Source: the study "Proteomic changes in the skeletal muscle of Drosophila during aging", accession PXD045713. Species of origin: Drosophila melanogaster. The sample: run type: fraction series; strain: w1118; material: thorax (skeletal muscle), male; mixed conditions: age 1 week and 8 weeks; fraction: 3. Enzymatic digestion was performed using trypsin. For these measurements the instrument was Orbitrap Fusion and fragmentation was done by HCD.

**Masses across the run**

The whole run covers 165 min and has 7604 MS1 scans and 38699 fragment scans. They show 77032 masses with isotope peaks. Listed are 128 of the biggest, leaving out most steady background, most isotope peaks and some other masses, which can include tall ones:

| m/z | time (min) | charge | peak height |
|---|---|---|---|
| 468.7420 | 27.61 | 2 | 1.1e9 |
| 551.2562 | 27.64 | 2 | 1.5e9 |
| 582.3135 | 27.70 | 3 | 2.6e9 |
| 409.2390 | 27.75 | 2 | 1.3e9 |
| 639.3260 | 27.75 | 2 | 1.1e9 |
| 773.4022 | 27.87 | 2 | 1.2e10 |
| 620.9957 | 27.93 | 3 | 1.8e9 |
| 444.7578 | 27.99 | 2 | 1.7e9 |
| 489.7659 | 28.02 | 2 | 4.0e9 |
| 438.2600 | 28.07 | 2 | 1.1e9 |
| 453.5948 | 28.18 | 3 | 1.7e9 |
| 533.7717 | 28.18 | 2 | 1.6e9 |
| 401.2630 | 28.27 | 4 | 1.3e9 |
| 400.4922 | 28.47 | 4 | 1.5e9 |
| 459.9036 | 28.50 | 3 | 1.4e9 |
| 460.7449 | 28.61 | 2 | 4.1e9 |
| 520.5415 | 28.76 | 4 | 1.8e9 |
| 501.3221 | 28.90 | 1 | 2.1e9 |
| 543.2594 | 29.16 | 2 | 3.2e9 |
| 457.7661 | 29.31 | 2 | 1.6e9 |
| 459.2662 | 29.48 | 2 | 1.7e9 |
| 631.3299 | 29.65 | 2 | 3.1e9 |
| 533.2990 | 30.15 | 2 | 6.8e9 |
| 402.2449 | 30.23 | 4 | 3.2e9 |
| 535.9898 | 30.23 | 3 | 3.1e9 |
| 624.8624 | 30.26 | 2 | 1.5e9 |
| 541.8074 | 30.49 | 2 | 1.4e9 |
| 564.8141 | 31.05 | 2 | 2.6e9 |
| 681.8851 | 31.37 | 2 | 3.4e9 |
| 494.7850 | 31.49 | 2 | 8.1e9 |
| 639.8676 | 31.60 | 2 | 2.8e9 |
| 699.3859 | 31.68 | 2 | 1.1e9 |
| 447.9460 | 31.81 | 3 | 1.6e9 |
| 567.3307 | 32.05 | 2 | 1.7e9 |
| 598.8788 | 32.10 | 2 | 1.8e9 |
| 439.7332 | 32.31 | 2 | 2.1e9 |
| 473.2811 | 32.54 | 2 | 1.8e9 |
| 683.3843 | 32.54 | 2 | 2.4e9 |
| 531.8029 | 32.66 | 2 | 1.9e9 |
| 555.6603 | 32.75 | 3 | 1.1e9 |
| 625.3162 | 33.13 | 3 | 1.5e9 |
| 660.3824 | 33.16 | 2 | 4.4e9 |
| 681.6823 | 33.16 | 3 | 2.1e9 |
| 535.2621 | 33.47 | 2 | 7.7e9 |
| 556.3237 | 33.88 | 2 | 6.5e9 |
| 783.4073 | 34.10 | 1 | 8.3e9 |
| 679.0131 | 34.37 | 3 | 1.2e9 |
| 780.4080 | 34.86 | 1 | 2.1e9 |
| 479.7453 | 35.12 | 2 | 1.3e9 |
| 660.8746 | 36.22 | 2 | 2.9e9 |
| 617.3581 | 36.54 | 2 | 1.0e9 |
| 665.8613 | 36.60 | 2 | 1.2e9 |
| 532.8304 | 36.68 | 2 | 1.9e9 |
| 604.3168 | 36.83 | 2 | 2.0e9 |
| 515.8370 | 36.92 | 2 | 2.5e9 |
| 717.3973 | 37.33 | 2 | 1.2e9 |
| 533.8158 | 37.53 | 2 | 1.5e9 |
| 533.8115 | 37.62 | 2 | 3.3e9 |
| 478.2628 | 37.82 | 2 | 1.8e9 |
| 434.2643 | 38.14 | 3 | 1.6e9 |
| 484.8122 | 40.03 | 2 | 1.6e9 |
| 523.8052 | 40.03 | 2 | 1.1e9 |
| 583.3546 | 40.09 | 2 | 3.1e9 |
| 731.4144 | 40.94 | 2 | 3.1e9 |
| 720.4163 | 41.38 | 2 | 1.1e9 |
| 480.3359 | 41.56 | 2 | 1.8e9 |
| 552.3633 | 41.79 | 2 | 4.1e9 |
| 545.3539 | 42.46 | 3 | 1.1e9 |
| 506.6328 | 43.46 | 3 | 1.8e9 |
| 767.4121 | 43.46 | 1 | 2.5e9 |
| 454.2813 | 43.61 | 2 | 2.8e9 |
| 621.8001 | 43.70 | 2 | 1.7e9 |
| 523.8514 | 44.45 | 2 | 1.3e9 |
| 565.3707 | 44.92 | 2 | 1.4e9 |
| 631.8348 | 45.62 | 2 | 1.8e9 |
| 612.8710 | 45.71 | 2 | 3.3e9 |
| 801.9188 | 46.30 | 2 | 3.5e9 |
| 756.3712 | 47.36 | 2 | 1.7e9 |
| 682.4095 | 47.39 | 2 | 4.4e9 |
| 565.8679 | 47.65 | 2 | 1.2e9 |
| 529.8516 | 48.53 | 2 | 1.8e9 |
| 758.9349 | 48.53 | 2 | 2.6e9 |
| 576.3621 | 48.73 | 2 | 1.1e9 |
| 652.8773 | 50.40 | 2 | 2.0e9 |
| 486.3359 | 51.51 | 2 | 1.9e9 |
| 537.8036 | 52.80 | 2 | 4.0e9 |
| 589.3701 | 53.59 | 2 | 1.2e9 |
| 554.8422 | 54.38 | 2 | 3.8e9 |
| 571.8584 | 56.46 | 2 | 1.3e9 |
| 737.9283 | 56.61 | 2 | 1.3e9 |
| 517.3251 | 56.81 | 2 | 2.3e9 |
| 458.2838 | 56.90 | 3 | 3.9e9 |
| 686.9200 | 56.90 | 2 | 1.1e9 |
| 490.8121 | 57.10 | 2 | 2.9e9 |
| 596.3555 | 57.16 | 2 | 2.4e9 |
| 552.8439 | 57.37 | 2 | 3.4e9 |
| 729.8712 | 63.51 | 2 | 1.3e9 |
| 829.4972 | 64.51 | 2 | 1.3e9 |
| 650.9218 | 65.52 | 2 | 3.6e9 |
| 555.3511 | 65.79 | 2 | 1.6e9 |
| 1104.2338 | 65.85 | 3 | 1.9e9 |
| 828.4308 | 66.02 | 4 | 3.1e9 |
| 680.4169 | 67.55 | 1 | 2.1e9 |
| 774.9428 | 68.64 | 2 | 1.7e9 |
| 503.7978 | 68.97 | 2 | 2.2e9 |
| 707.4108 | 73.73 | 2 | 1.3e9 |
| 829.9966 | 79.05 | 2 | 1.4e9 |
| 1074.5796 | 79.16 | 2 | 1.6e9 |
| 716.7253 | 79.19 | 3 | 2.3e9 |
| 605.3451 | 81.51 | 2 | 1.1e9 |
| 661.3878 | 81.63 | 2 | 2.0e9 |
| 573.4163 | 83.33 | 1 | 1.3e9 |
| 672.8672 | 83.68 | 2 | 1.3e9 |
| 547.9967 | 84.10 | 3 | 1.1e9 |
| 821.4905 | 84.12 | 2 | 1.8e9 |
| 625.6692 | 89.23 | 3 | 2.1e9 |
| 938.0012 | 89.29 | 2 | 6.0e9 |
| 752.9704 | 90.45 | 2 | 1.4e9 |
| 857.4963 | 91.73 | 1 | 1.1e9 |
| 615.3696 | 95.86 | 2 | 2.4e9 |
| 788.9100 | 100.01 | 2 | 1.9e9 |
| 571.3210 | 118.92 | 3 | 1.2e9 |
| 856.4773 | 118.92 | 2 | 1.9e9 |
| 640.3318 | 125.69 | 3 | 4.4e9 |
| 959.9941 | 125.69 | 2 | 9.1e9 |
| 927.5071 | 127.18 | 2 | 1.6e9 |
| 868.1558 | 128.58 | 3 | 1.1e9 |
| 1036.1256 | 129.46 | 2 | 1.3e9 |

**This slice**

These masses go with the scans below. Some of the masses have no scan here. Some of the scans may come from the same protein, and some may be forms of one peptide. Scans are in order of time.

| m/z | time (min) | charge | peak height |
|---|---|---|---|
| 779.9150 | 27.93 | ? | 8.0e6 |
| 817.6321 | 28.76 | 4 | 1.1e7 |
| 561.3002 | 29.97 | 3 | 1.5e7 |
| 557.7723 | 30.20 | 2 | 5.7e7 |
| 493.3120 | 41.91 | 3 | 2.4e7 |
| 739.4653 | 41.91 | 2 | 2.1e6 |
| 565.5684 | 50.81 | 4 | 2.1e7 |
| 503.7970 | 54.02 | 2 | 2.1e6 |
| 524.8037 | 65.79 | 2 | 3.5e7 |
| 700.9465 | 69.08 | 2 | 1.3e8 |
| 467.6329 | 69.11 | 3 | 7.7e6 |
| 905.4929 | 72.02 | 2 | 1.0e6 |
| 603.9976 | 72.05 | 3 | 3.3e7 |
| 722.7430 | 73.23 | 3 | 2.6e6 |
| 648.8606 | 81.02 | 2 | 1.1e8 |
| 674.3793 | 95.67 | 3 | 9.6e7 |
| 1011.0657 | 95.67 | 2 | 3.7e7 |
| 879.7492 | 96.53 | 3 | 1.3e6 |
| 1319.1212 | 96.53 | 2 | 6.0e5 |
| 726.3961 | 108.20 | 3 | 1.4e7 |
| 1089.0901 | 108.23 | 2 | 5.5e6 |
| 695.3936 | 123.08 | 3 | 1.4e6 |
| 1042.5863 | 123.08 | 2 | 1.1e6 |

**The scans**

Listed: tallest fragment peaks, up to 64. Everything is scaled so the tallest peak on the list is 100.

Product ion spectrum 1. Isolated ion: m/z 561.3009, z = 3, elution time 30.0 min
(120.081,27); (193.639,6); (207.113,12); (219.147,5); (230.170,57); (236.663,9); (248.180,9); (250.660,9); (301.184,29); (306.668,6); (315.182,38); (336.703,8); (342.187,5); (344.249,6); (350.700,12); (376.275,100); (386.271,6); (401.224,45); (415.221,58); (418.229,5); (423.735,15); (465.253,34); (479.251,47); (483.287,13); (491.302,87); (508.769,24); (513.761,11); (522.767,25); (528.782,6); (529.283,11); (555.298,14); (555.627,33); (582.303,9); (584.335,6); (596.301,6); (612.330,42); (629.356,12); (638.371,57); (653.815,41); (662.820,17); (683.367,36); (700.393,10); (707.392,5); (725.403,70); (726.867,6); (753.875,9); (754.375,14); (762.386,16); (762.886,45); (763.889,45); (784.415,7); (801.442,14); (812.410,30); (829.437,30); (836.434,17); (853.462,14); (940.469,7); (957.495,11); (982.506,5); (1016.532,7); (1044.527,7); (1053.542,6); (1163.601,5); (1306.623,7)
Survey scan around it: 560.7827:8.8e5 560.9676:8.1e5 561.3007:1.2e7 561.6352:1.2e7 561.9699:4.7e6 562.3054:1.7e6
What it could be:
#1 (+229.16)-RNEAEQSFDK(+229.16) (0.99)
Fragment annotation:
- y1, 376.275
- y2, 491.302
- y3, 638.371
- y4, 725.403
- y5, 853.462
- y6, 982.506
- y7, 1053.542
- b1, 386.271
- b1 2+, 193.639
- b2 2+, 250.660
- b3, 629.356
- b3 2+, 315.182
- b4, 700.393
- b4 2+, 350.700
- b5, 829.437
- b5 2+, 415.221
- b6, 957.495
- b6 2+, 479.251
- b7, 1044.527
- b7 2+, 522.767
- b8 2+, 596.301
- b9, 1306.623
- b9 2+, 653.815
- y4-H2O, 707.392
- y5-NH3, 836.434
- y5-H2O 2+, 418.229
- b2-NH3, 483.287
- b3-NH3, 612.330
- b3-NH3 2+, 306.668
- b4-NH3, 683.367
- b4-NH3 2+, 342.187
- b5-NH3, 812.410
- b6-NH3, 940.469
- b7-H2O 2+, 513.761
- a5, 801.442
- a7, 1016.532
- prec-H2O 3+, 555.298
- prec-NH3 3+, 555.627
- imm F, 120.081
- cleaved tag, 230.170

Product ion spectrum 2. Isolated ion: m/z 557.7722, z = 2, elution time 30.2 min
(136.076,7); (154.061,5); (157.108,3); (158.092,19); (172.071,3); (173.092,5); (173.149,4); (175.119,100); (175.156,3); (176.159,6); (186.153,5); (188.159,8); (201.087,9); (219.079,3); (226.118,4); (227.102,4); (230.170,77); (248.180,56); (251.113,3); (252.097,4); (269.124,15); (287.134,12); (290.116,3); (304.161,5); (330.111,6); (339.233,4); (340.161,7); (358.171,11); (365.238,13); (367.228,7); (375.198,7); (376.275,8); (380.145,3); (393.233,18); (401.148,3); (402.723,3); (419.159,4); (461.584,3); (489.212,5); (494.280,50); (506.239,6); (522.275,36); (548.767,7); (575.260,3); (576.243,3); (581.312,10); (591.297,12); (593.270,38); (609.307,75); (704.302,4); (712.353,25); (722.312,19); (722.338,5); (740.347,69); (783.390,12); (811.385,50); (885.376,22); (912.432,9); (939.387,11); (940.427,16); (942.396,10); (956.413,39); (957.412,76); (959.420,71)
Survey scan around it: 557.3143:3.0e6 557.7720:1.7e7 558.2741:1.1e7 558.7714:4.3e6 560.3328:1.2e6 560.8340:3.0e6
What it could be:
#1 (+229.16)-YESMAER (0.95)
Fragment annotation:
- y1, 175.119
- y2, 304.161
- y3, 375.198
- y4, 506.239
- y5, 593.270
- y6, 722.312
- b1, 393.233
- b2, 522.275
- b3, 609.307
- b4, 740.347
- b5, 811.385
- b6, 940.427
- y1-H2O, 157.108
- y1-NH3, 158.092
- y2-NH3, 287.134
- y3-NH3, 358.171
- y4-NH3, 489.212
- y5-H2O, 575.260
- y5-NH3, 576.243
- y6-H2O, 704.302
- b3-H2O, 591.297
- b4-H2O, 722.338
- a1, 365.238
- a2, 494.280
- a3, 581.312
- a4, 712.353
- a5, 783.390
- a6, 912.432
- prec-H2O 2+, 548.767
- AE-CO internal, 173.092
- AE internal, 201.087
- SM internal, 219.079
- SMA internal, 290.116
- ESMA internal, 419.159
- imm Y, 136.076
- cleaved tag, 230.170

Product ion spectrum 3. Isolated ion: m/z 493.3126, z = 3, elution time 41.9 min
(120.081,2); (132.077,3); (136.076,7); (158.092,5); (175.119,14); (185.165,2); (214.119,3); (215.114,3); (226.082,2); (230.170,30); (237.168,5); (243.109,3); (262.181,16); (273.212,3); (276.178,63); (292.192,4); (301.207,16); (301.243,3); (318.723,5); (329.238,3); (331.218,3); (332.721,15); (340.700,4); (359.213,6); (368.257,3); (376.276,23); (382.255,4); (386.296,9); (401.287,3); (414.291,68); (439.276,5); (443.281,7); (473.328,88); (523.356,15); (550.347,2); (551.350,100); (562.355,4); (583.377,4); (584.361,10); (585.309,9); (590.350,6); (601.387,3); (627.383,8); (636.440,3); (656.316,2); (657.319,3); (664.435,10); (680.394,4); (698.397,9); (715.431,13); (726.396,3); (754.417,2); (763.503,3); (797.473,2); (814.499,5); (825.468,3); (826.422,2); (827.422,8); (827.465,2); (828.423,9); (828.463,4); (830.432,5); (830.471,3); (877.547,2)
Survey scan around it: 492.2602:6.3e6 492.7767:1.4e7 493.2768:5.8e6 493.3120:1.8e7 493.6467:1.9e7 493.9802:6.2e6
What it could be:
#1 (+229.16)-AIHIVNQPK(+229.16) (0.99)
Fragment annotation:
- y1, 376.276
- y2, 473.328
- y2 2+, 237.168
- y3, 601.387
- y4, 715.431
- y5, 814.499
- b1, 301.207
- b2, 414.291
- b3, 551.350
- b3 2+, 276.178
- b4, 664.435
- b4 2+, 332.721
- b5, 763.503
- b5 2+, 382.255
- b6, 877.547
- b6 2+, 439.276
- y3-H2O, 583.377
- y3-NH3, 584.361
- y4-NH3, 698.397
- y5-NH3, 797.473
- a1, 273.212
- a2, 386.296
- a3, 523.356
- a4, 636.440
- VN internal, 214.119
- NQ-CO internal, 215.114
- NQ internal, 243.109
- cleaved tag, 230.170

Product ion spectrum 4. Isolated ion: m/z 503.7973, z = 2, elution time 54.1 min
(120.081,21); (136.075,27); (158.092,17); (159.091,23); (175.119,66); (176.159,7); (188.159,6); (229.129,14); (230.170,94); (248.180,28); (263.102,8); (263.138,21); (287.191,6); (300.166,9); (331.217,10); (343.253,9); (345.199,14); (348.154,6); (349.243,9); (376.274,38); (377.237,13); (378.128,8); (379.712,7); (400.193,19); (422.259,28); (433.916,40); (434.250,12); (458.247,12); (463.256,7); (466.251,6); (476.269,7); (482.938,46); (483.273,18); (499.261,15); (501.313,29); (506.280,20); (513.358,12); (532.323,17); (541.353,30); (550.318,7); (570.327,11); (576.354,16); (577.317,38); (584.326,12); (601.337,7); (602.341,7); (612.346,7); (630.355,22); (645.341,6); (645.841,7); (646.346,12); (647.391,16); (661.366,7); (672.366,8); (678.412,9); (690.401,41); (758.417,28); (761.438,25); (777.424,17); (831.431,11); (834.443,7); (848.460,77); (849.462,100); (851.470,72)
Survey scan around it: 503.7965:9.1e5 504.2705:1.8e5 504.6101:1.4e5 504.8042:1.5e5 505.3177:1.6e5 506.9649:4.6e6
What it could be:
#1 (+229.16)-FEALAAR (0.99)
Fragment annotation:
- y1, 175.119
- y5, 501.313
- y6, 630.355
- b1, 377.237
- b2, 506.280
- b3, 577.317
- b4, 690.401
- b5, 761.438
- y1-NH3, 158.092
- y2-NH3, 229.129
- y3-NH3, 300.166
- y6-H2O, 612.346
- a1, 349.243
- imm F, 120.081
- cleaved tag, 230.170

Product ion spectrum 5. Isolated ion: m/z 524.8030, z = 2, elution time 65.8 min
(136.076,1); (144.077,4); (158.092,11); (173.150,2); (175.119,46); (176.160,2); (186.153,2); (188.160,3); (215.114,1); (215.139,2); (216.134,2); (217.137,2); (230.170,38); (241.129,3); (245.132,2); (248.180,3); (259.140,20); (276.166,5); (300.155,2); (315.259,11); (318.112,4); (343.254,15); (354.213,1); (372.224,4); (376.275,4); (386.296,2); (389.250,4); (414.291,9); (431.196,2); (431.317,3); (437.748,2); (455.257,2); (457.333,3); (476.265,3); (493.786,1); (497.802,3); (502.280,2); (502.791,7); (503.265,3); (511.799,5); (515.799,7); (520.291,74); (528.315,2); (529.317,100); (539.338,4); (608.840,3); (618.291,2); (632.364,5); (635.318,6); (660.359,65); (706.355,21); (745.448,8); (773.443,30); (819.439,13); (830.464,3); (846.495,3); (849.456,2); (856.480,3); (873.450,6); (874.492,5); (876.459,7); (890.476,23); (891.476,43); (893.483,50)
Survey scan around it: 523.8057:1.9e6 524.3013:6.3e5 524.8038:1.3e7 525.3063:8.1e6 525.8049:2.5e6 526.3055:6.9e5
What it could be:
#1 (+229.16)-LADMLTR (0.99)
Fragment annotation:
- y1, 175.119
- y2, 276.166
- y3, 389.250
- y4, 520.291
- y5, 635.318
- y6, 706.355
- b1, 343.254
- b2, 414.291
- b3, 529.317
- b4, 660.359
- b5, 773.443
- b6, 874.492
- y1-NH3, 158.092
- y2-NH3, 259.140
- y3-NH3, 372.224
- y4-H2O, 502.280
- y4-NH3, 503.265
- y5-NH3, 618.291
- b6-H2O, 856.480
- a1, 315.259
- a2, 386.296
- a4, 632.364
- a5, 745.448
- a6, 846.495
- prec-H2O 2+, 515.799
- LT internal, 215.139
- ML-CO internal, 217.137
- ML internal, 245.132
- ADM internal, 318.112
- ADML internal, 431.196
- cleaved tag, 230.170

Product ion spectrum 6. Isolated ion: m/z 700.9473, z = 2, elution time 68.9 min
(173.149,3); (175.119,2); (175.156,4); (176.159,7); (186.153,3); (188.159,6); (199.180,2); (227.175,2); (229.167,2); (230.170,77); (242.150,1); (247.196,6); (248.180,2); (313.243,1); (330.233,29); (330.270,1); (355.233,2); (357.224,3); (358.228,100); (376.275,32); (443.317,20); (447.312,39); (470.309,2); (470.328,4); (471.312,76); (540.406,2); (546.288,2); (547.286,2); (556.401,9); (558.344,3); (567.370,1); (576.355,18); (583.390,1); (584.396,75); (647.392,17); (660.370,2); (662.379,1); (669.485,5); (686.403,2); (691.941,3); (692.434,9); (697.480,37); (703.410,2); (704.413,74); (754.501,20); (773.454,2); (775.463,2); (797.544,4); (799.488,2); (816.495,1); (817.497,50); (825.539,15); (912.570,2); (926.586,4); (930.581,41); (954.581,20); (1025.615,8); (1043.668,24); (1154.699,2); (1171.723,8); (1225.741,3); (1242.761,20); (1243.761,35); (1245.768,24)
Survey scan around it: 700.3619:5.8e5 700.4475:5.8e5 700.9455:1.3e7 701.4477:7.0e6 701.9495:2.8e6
What it could be:
#1 (+229.16)-QILLGAEAK(+229.16) (0.99)
Fragment annotation:
- y1, 376.275
- y2, 447.312
- y3, 576.355
- y4, 647.392
- y5, 704.413
- y6, 817.497
- y7, 930.581
- y8, 1043.668
- b1, 358.228
- b2, 471.312
- b3, 584.396
- b4, 697.480
- b5, 754.501
- b6, 825.539
- b7, 954.581
- b8, 1025.615
- y3-H2O, 558.344
- y5-H2O, 686.403
- y6-H2O, 799.488
- y7-H2O, 912.570
- b3-NH3, 567.370
- a1, 330.233
- a2, 443.317
- a3, 556.401
- a4, 669.485
- a6, 797.544
- a7, 926.586
- prec-H2O 2+, 691.941
- prec-NH3 2+, 692.434
- IL-CO internal, 199.180
- IL internal, 227.175
- LGA internal, 242.150
- LLGA internal, 355.233
- cleaved tag, 230.170

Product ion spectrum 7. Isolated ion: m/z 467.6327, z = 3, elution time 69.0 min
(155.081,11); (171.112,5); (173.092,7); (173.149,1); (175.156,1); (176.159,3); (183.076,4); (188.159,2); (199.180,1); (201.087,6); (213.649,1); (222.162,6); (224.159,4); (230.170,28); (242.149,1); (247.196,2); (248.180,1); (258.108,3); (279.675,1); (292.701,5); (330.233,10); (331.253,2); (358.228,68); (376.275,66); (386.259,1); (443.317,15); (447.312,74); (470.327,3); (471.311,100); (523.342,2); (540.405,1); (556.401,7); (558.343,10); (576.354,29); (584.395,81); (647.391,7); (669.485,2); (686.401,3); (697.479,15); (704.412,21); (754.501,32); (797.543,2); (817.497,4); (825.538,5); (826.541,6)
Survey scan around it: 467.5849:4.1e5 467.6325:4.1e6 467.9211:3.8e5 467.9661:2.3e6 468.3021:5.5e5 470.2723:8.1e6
Same neutral mass as scan 6, at another charge and at about the same time. Shared peaks include that scan's b5, b6, y1, y2, y3, y4, y5 and y6.
What it could be:
#1 (+229.16)-QILLGAEAK(+229.16) (0.99)
Fragment annotation:
- y1, 376.275
- y2, 447.312
- y2 2+, 224.159
- y3, 576.354
- y4, 647.391
- y5, 704.412
- y6, 817.497
- b1, 358.228
- b2, 471.311
- b3, 584.395
- b4, 697.479
- b5, 754.501
- b6, 825.538
- y3-H2O, 558.343
- y3-H2O 2+, 279.675
- y5-H2O, 686.401
- a1, 330.233
- a2, 443.317
- a3, 556.401
- a4, 669.485
- a6, 797.543
- LG internal, 171.112
- AE-CO internal, 173.092
- AE-H2O internal, 183.076
- AE internal, 201.087
- LGA internal, 242.149
- GAE internal, 258.108
- cleaved tag, 230.170

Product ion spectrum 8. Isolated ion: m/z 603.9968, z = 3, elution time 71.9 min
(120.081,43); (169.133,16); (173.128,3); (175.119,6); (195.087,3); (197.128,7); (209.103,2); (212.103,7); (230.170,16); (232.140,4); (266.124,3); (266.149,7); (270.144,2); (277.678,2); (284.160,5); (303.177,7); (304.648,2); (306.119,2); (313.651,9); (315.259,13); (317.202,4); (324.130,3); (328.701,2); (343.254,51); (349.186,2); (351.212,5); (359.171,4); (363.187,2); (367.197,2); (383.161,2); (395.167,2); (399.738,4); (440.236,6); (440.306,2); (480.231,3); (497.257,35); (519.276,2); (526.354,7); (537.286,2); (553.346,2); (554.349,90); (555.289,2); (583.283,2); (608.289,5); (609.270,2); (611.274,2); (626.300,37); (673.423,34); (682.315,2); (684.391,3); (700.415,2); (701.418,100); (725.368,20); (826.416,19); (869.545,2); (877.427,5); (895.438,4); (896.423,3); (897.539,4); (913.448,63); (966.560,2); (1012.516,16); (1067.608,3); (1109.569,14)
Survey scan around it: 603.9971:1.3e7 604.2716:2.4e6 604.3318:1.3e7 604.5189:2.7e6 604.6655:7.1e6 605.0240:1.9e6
What it could be:
#1 (+229.16)-IPNFPVSTVEGHAGR (0.99)
Fragment annotation:
- y1, 175.119
- y2, 232.140
- y3, 303.177
- y4, 440.236
- y5, 497.257
- y6, 626.300
- y6 2+, 313.651
- y7, 725.368
- y7 2+, 363.187
- y8, 826.416
- y9, 913.448
- y10, 1012.516
- y11, 1109.569
- y11 2+, 555.289
- b1, 343.254
- b2, 440.306
- b3, 554.349
- b4, 701.418
- b6, 897.539
- y5-NH3, 480.231
- y6-H2O, 608.289
- y6-NH3, 609.270
- y6-H2O 2+, 304.648
- y9-H2O, 895.438
- y9-NH3, 896.423
- b4-NH3, 684.391
- b7-H2O, 966.560
- b8-H2O, 1067.608
- a1, 315.259
- a3, 526.354
- a4, 673.423
- a6, 869.545
- PV-CO internal, 169.133
- GH internal, 195.087
- PV internal, 197.128
- HA internal, 209.103
- PN internal, 212.103
- GHA internal, 266.124
- PVS-H2O internal, 266.149
- PVS internal, 284.160
- EGH-H2O internal, 306.119
- EGH internal, 324.130
- PNF internal, 359.171
- EGHA internal, 395.167
- imm F, 120.081
- cleaved tag, 230.170

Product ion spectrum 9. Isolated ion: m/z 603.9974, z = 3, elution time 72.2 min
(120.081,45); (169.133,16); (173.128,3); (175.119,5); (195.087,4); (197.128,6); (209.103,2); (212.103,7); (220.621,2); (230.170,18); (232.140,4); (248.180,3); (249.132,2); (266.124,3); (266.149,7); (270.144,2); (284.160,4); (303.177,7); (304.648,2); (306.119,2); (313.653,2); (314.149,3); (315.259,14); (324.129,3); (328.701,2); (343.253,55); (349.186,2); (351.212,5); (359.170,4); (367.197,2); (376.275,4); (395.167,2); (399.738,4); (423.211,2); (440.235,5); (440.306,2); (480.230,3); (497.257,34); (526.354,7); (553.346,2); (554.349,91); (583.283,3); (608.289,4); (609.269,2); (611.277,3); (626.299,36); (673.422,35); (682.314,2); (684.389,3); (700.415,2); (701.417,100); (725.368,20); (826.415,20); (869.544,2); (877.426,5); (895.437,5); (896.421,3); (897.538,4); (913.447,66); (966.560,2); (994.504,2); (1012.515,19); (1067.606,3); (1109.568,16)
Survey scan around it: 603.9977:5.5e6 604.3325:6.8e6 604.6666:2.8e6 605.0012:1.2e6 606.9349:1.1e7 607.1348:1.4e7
Same precursor as scan 8 and at about the same time. The peaks in common include scan 8's y5, y6, y6 2+, y7, y8, y9, y10 and y11.
What it could be:
#1 (+229.16)-IPNFPVSTVEGHAGR (0.99)
Fragment annotation:
- y1, 175.119
- y2, 232.140
- y3, 303.177
- y4, 440.235
- y4 2+, 220.621
- y5, 497.257
- y5 2+, 249.132
- y6, 626.299
- y6 2+, 313.653
- y7, 725.368
- y8, 826.415
- y9, 913.447
- y10, 1012.515
- y11, 1109.568
- b1, 343.253
- b2, 440.306
- b3, 554.349
- b4, 701.417
- b6, 897.538
- y4-NH3, 423.211
- y5-NH3, 480.230
- y6-H2O, 608.289
- y6-NH3, 609.269
- y6-H2O 2+, 304.648
- y9-H2O, 895.437
- y9-NH3, 896.421
- y10-H2O, 994.504
- b4-NH3, 684.389
- b7-H2O, 966.560
- b8-H2O, 1067.606
- a1, 315.259
- a3, 526.354
- a4, 673.422
- a6, 869.544
- PV-CO internal, 169.133
- GH internal, 195.087
- PV internal, 197.128
- HA internal, 209.103
- PN internal, 212.103
- GHA internal, 266.124
- PVS-H2O internal, 266.149
- PVS internal, 284.160
- EGH-H2O internal, 306.119
- EGH internal, 324.129
- PNF internal, 359.170
- EGHA internal, 395.167
- imm F, 120.081
- cleaved tag, 230.170

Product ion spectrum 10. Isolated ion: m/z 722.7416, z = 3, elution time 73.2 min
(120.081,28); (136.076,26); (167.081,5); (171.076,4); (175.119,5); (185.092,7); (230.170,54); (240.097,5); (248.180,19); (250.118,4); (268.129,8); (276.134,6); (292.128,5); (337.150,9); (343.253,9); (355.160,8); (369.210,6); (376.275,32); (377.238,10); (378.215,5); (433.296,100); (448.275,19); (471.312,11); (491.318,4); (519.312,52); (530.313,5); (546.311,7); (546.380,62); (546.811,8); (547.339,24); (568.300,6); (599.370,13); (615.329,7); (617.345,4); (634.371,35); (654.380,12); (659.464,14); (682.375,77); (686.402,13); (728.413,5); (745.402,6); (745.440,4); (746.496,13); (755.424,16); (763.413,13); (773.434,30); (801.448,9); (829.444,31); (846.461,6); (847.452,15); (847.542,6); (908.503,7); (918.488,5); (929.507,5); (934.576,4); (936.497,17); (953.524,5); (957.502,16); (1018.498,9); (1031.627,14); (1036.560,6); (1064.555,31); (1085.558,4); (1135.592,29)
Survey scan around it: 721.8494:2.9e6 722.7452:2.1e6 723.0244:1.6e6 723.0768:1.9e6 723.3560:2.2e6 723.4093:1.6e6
What it could be:
#1 (+229.16)-IQQSSYQAPSTSILGK(+229.16) (0.99)
Fragment annotation:
- y1, 376.275
- y2, 433.296
- y3, 546.380
- y4, 659.464
- y5, 746.496
- y6, 847.542
- y7, 934.576
- y8, 1031.627
- b1, 343.253
- b2, 471.312
- b3, 599.370
- b4, 686.402
- b5, 773.434
- b6, 936.497
- b7, 1064.555
- b8, 1135.592
- b5-H2O, 755.424
- b6-H2O, 918.488
- a5, 745.440
- a6, 908.503
- a7, 1036.560
- PS-H2O internal, 167.081
- PS internal, 185.092
- YQ internal, 292.128
- imm Y, 136.076
- cleaved tag, 230.170

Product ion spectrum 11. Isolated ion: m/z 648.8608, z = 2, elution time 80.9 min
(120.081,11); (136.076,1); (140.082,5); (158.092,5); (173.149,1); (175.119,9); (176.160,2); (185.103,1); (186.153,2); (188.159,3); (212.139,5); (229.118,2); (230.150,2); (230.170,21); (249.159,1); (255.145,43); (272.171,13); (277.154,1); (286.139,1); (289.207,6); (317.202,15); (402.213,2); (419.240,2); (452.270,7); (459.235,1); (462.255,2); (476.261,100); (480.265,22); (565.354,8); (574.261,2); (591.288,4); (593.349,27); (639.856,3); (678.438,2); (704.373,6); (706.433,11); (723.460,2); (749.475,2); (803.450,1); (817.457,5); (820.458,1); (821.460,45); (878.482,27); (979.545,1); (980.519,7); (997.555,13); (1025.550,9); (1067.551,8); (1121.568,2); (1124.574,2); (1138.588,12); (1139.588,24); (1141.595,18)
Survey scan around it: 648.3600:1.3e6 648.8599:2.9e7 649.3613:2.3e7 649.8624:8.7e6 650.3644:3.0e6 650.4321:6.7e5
What it could be:
#1 (+229.16)-SYILDGFPR (0.99)
Fragment annotation:
- y1, 175.119
- y2, 272.171
- y3, 419.240
- y4, 476.261
- y5, 591.288
- y6, 704.373
- y7, 817.457
- y8, 980.519
- b1, 317.202
- b2, 480.265
- b3, 593.349
- b4, 706.433
- b5, 821.460
- b6, 878.482
- b7, 1025.550
- y1-NH3, 158.092
- y2-NH3, 255.145
- y3-NH3, 402.213
- y4-NH3, 459.235
- y5-NH3, 574.261
- b2-H2O, 462.255
- b5-H2O, 803.450
- a1, 289.207
- a2, 452.270
- a3, 565.354
- a4, 678.438
- a7, 997.555
- prec-H2O 2+, 639.856
- LD internal, 229.118
- YI-CO internal, 249.159
- YI internal, 277.154
- LDG internal, 286.139
- imm F, 120.081
- imm Y, 136.076
- cleaved tag, 230.170

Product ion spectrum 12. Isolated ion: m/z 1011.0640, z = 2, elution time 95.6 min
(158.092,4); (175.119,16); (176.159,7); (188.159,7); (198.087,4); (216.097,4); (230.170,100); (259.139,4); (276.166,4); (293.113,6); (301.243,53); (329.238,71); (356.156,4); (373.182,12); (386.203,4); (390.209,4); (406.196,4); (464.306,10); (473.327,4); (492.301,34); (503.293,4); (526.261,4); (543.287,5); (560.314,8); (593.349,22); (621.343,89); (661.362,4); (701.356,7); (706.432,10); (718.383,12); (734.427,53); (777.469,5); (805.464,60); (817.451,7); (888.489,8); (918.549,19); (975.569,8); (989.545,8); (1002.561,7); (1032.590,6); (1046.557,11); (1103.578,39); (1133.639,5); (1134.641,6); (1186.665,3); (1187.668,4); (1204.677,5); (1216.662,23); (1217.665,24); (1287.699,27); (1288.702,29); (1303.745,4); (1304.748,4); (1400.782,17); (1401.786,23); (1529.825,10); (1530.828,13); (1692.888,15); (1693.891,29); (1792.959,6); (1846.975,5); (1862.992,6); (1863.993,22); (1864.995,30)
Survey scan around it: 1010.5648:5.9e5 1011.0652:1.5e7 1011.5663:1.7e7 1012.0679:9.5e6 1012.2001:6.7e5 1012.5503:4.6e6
What it could be:
#1 (+229.16)-VYELALGGTAVGTGLNTR (0.99)
Fragment annotation:
- y1, 175.119
- y2, 276.166
- y3, 390.209
- y4, 503.293
- y5, 560.314
- y6, 661.362
- y7, 718.383
- y8, 817.451
- y9, 888.489
- y11, 1046.557
- y12, 1103.578
- y13, 1216.662
- y14, 1287.699
- y15, 1400.782
- y16, 1529.825
- y17, 1692.888
- b1, 329.238
- b2, 492.301
- b3, 621.343
- b4, 734.427
- b5, 805.464
- b6, 918.549
- b7, 975.569
- b8, 1032.590
- b9, 1133.639
- b10, 1204.677
- b11, 1303.745
- y1-NH3, 158.092
- y2-NH3, 259.139
- y3-NH3, 373.182
- y5-NH3, 543.287
- y7-NH3, 701.356
- b10-H2O, 1186.665
- a1, 301.243
- a2, 464.306
- a3, 593.349
- a4, 706.432
- a5, 777.469
- NT-H2O internal, 198.087
- NT internal, 216.097
- YE internal, 293.113
- TGLN internal, 386.203
- YEL internal, 406.196
- cleaved tag, 230.170
- b9 iso1, 1134.641
- b10-H2O iso1, 1187.668
- y13 iso1, 1217.665
- y14 iso1, 1288.702
- b11 iso1, 1304.748
- y15 iso1, 1401.786
- y16 iso1, 1530.828
- y17 iso1, 1693.891

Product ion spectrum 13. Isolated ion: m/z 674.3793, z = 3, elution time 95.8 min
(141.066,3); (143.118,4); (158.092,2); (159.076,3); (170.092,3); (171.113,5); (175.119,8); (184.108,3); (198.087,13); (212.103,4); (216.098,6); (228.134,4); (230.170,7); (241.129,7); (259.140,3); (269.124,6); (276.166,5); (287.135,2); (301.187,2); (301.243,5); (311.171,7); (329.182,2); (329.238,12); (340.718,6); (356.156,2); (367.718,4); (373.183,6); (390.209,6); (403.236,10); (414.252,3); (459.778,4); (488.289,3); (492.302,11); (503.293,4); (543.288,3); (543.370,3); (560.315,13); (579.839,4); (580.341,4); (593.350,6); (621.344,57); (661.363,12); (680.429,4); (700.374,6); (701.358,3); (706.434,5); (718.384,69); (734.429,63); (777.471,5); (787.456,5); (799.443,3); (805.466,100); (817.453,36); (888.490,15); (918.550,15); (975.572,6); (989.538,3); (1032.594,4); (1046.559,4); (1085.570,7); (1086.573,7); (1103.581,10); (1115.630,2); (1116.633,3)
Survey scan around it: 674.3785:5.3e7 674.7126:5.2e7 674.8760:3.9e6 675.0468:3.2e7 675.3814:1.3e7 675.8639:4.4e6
Same neutral mass as scan 12, in a different charge state and at about the same time. Recurring here: that scan's y4, y5, y6, y7, y8, y9, y11 and y12.
What it could be:
#1 (+229.16)-VYELALGGTAVGTGLNTR (0.99)
Fragment annotation:
- y1, 175.119
- y2, 276.166
- y3, 390.209
- y4, 503.293
- y5, 560.315
- y6, 661.363
- y7, 718.384
- y8, 817.453
- y9, 888.490
- y10, 989.538
- y11, 1046.559
- y12, 1103.581
- b1, 329.238
- b2, 492.302
- b3, 621.344
- b4, 734.429
- b5, 805.466
- b6, 918.550
- b7, 975.572
- b8, 1032.594
- y1-NH3, 158.092
- y2-NH3, 259.140
- y3-NH3, 373.183
- y5-NH3, 543.288
- y7-H2O, 700.374
- y7-NH3, 701.358
- y8-H2O, 799.443
- y12-H2O, 1085.570
- b5-H2O, 787.456
- b9-H2O, 1115.630
- a1, 301.243
- a3, 593.350
- a4, 706.434
- a5, 777.471
- GT-H2O internal, 141.066
- LG-CO internal, 143.118
- GT internal, 159.076
- LG internal, 171.113
- NT-H2O internal, 198.087
- NT internal, 216.098
- LN internal, 228.134
- GGTA internal, 287.135
- LNT-H2O internal, 311.171
- LNT internal, 329.182
- cleaved tag, 230.170
- y12-H2O iso1, 1086.573
- b9-H2O iso1, 1116.633

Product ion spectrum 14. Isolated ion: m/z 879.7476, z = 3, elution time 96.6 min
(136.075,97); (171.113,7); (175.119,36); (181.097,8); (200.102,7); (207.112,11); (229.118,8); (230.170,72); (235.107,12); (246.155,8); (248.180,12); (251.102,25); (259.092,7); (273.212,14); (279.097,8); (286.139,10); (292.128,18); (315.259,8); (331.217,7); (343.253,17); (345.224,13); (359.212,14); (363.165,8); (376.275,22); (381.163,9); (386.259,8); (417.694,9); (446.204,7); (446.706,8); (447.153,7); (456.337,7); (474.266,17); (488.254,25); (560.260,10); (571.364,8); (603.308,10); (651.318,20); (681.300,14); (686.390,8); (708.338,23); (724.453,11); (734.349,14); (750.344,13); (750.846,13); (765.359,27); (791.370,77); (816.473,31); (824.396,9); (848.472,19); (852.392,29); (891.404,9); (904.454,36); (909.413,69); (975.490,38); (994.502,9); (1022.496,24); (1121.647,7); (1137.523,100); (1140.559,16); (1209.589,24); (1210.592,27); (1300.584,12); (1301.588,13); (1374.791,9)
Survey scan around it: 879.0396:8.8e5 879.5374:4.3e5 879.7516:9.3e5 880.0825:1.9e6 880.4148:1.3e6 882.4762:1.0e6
What it could be:
#1 (+229.16)-EEYGGSGLDYQAYAIGMEEVAR (0.99)
Fragment annotation:
- y1, 175.119
- y2, 246.155
- y3, 345.224
- y4, 474.266
- y5, 603.308
- y6, 734.349
- y7, 791.370
- y8, 904.454
- y9, 975.490
- y11, 1209.589
- b1, 359.212
- b2, 488.254
- b3, 651.318
- b4, 708.338
- b5, 765.359
- b6, 852.392
- b7, 909.413
- b8, 1022.496
- b9, 1137.523
- b10, 1300.584
- b7-H2O, 891.404
- a1, 331.217
- a6, 824.396
- a8, 994.502
- GL internal, 171.113
- QA internal, 200.102
- AY-CO internal, 207.112
- LD internal, 229.118
- AY internal, 235.107
- DY-CO internal, 251.102
- EE internal, 259.092
- DY internal, 279.097
- GLD internal, 286.139
- YQ internal, 292.128
- YQA internal, 363.165
- GMEE internal, 447.153
- imm Y, 136.075
- cleaved tag, 230.170
- y11 iso1, 1210.592
- b10 iso1, 1301.588

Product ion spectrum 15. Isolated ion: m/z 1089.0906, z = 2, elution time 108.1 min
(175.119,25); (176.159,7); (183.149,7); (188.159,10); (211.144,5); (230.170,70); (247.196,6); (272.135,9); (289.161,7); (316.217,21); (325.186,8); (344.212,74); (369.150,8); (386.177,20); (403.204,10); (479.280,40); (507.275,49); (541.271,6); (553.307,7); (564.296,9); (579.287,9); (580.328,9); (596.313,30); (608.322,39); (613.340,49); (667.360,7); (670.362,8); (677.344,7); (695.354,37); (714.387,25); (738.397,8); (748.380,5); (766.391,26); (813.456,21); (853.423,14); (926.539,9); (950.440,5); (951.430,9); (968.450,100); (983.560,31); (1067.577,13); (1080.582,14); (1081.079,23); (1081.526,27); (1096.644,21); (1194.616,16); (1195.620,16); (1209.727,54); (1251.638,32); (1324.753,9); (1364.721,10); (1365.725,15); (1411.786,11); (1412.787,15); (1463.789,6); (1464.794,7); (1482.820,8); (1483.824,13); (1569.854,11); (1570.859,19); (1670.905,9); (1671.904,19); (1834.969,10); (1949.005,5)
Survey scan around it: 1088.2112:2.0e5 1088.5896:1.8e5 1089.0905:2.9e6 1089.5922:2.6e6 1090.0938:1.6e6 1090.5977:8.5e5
What it could be:
#1 (+229.16)-NYTSASDILGIVTPINNR (0.99)
Fragment annotation:
- y1, 175.119
- y2, 289.161
- y3, 403.204
- y5, 613.340
- y6, 714.387
- y7, 813.456
- y8, 926.539
- y9, 983.560
- y10, 1096.644
- y11, 1209.727
- y12, 1324.753
- y13, 1411.786
- y14, 1482.820
- y15, 1569.854
- y16, 1670.905
- b1, 344.212
- b2, 507.275
- b3, 608.322
- b4, 695.354
- b5, 766.391
- b6, 853.423
- b7, 968.450
- b8, 1081.526
- b9, 1194.616
- b10, 1251.638
- b11, 1364.721
- b12, 1463.789
- y2-NH3, 272.135
- y3-NH3, 386.177
- y5-NH3, 596.313
- b4-H2O, 677.344
- b5-H2O, 748.380
- b7-H2O, 950.440
- b7-NH3, 951.430
- a1, 316.217
- a2, 479.280
- a3, 580.328
- a4, 667.360
- a5, 738.397
- prec-NH3 2+, 1080.582
- PI-CO internal, 183.149
- PI internal, 211.144
- PIN internal, 325.186
- cleaved tag, 230.170
- prec-NH3 2+ iso1, 1081.079
- b9 iso1, 1195.620
- b11 iso1, 1365.725
- y13 iso1, 1412.787
- b12 iso1, 1464.794
- y14 iso1, 1483.824
- y15 iso1, 1570.859
- y16 iso1, 1671.904

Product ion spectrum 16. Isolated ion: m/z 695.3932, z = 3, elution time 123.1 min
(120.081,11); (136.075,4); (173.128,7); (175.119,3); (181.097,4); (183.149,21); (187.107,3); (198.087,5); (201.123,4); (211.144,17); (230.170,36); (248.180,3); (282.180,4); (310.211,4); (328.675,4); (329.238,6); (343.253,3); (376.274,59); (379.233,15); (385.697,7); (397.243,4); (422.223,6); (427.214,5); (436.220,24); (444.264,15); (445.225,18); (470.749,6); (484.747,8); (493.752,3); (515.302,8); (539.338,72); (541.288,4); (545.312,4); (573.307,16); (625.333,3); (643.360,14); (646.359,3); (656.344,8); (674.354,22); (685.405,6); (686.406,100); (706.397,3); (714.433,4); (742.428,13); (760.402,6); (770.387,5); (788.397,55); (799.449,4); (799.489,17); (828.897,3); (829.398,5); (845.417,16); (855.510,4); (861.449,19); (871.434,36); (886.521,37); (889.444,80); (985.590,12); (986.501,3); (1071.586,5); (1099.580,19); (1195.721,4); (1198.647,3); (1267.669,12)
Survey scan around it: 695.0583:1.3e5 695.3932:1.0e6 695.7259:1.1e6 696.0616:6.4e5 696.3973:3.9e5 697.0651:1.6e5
What it could be:
#1 (+229.16)-VDETNTPLVSIFYK(+229.16) (0.99)
Fragment annotation:
- y1, 376.274
- y2, 539.338
- y3, 686.406
- y4, 799.489
- y5, 886.521
- y6, 985.590
- y8, 1195.721
- b1, 329.238
- b2, 444.264
- b3, 573.307
- b4, 674.354
- b5, 788.397
- b6, 889.444
- b7, 986.501
- b8, 1099.580
- b9, 1198.647
- b4-H2O, 656.344
- b5-H2O, 770.387
- b6-H2O, 871.434
- b10-H2O, 1267.669
- a3, 545.312
- a4, 646.359
- a5, 760.402
- a6, 861.449
- a8, 1071.586
- SI-CO internal, 173.128
- PL-CO internal, 183.149
- VS internal, 187.107
- SI internal, 201.123
- PL internal, 211.144
- PLV internal, 310.211
- PLVS internal, 397.243
- imm F, 120.081
- imm Y, 136.075
- cleaved tag, 230.170

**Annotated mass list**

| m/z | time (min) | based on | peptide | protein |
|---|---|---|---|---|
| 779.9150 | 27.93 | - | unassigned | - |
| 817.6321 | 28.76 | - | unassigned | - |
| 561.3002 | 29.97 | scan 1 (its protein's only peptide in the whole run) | (+229.16)-RNEAEQSFDK(+229.16) | par-6 (rests on one peptide) |
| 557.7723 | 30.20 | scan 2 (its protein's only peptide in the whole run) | (+229.16)-YESMAER | Dsp1 (rests on one peptide) |
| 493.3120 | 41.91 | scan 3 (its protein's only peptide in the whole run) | (+229.16)-AIHIVNQPK(+229.16) | LD41874p (Q9VIW5) (rests on one peptide) |
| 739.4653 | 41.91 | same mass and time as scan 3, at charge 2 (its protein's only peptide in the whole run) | (+229.16)-AIHIVNQPK(+229.16) | LD41874p (Q9VIW5) (rests on one peptide) |
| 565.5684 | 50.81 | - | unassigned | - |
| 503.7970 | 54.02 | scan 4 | (+229.16)-FEALAAR | Fum1 |
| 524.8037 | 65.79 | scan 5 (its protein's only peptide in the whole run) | (+229.16)-LADMLTR | beta-PheRS (rests on one peptide) |
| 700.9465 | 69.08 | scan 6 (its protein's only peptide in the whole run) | (+229.16)-QILLGAEAK(+229.16) | Nlp (rests on one peptide) |
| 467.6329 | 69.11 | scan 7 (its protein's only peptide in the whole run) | (+229.16)-QILLGAEAK(+229.16) | Nlp (rests on one peptide) |
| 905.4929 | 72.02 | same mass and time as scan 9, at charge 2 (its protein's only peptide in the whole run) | (+229.16)-IPNFPVSTVEGHAGR | Purine nucleoside phosphorylase (Q7KV94) (rests on one peptide) |
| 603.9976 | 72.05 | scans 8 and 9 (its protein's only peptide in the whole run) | (+229.16)-IPNFPVSTVEGHAGR | Purine nucleoside phosphorylase (Q7KV94) (rests on one peptide) |
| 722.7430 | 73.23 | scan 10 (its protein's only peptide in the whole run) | (+229.16)-IQQSSYQAPSTSILGK(+229.16) | Cpr66D (rests on one peptide) |
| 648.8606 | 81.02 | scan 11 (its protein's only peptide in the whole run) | (+229.16)-SYILDGFPR | Ak3 (rests on one peptide) |
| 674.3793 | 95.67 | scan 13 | (+229.16)-VYELALGGTAVGTGLNTR | Fum1 |
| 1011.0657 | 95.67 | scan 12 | (+229.16)-VYELALGGTAVGTGLNTR | Fum1 |
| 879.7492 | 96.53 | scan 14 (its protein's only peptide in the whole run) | (+229.16)-EEYGGSGLDYQAYAIGMEEVAR | Short-chain specific acyl-CoA dehydrogenase, mitochondrial (Q9VGC2) (rests on one peptide) |
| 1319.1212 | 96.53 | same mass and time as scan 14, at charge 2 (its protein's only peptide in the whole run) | (+229.16)-EEYGGSGLDYQAYAIGMEEVAR | Short-chain specific acyl-CoA dehydrogenase, mitochondrial (Q9VGC2) (rests on one peptide) |
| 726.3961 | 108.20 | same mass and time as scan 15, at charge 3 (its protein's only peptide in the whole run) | (+229.16)-NYTSASDILGIVTPINNR | phospholipase A2 (Q29R25) (rests on one peptide) |
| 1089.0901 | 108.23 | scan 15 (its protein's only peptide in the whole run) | (+229.16)-NYTSASDILGIVTPINNR | phospholipase A2 (Q29R25) (rests on one peptide) |
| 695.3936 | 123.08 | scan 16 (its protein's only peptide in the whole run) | (+229.16)-VDETNTPLVSIFYK(+229.16) | Acph-1 (rests on one peptide) |
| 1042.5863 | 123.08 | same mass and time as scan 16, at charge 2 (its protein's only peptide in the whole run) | (+229.16)-VDETNTPLVSIFYK(+229.16) | Acph-1 (rests on one peptide) |

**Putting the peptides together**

- Scans 4, 12 and 13: 2 peptides of fumarate hydratase (Fum1, Q8SXM1). These scans cover residues 254-271 and 297-303 of its 495 residues.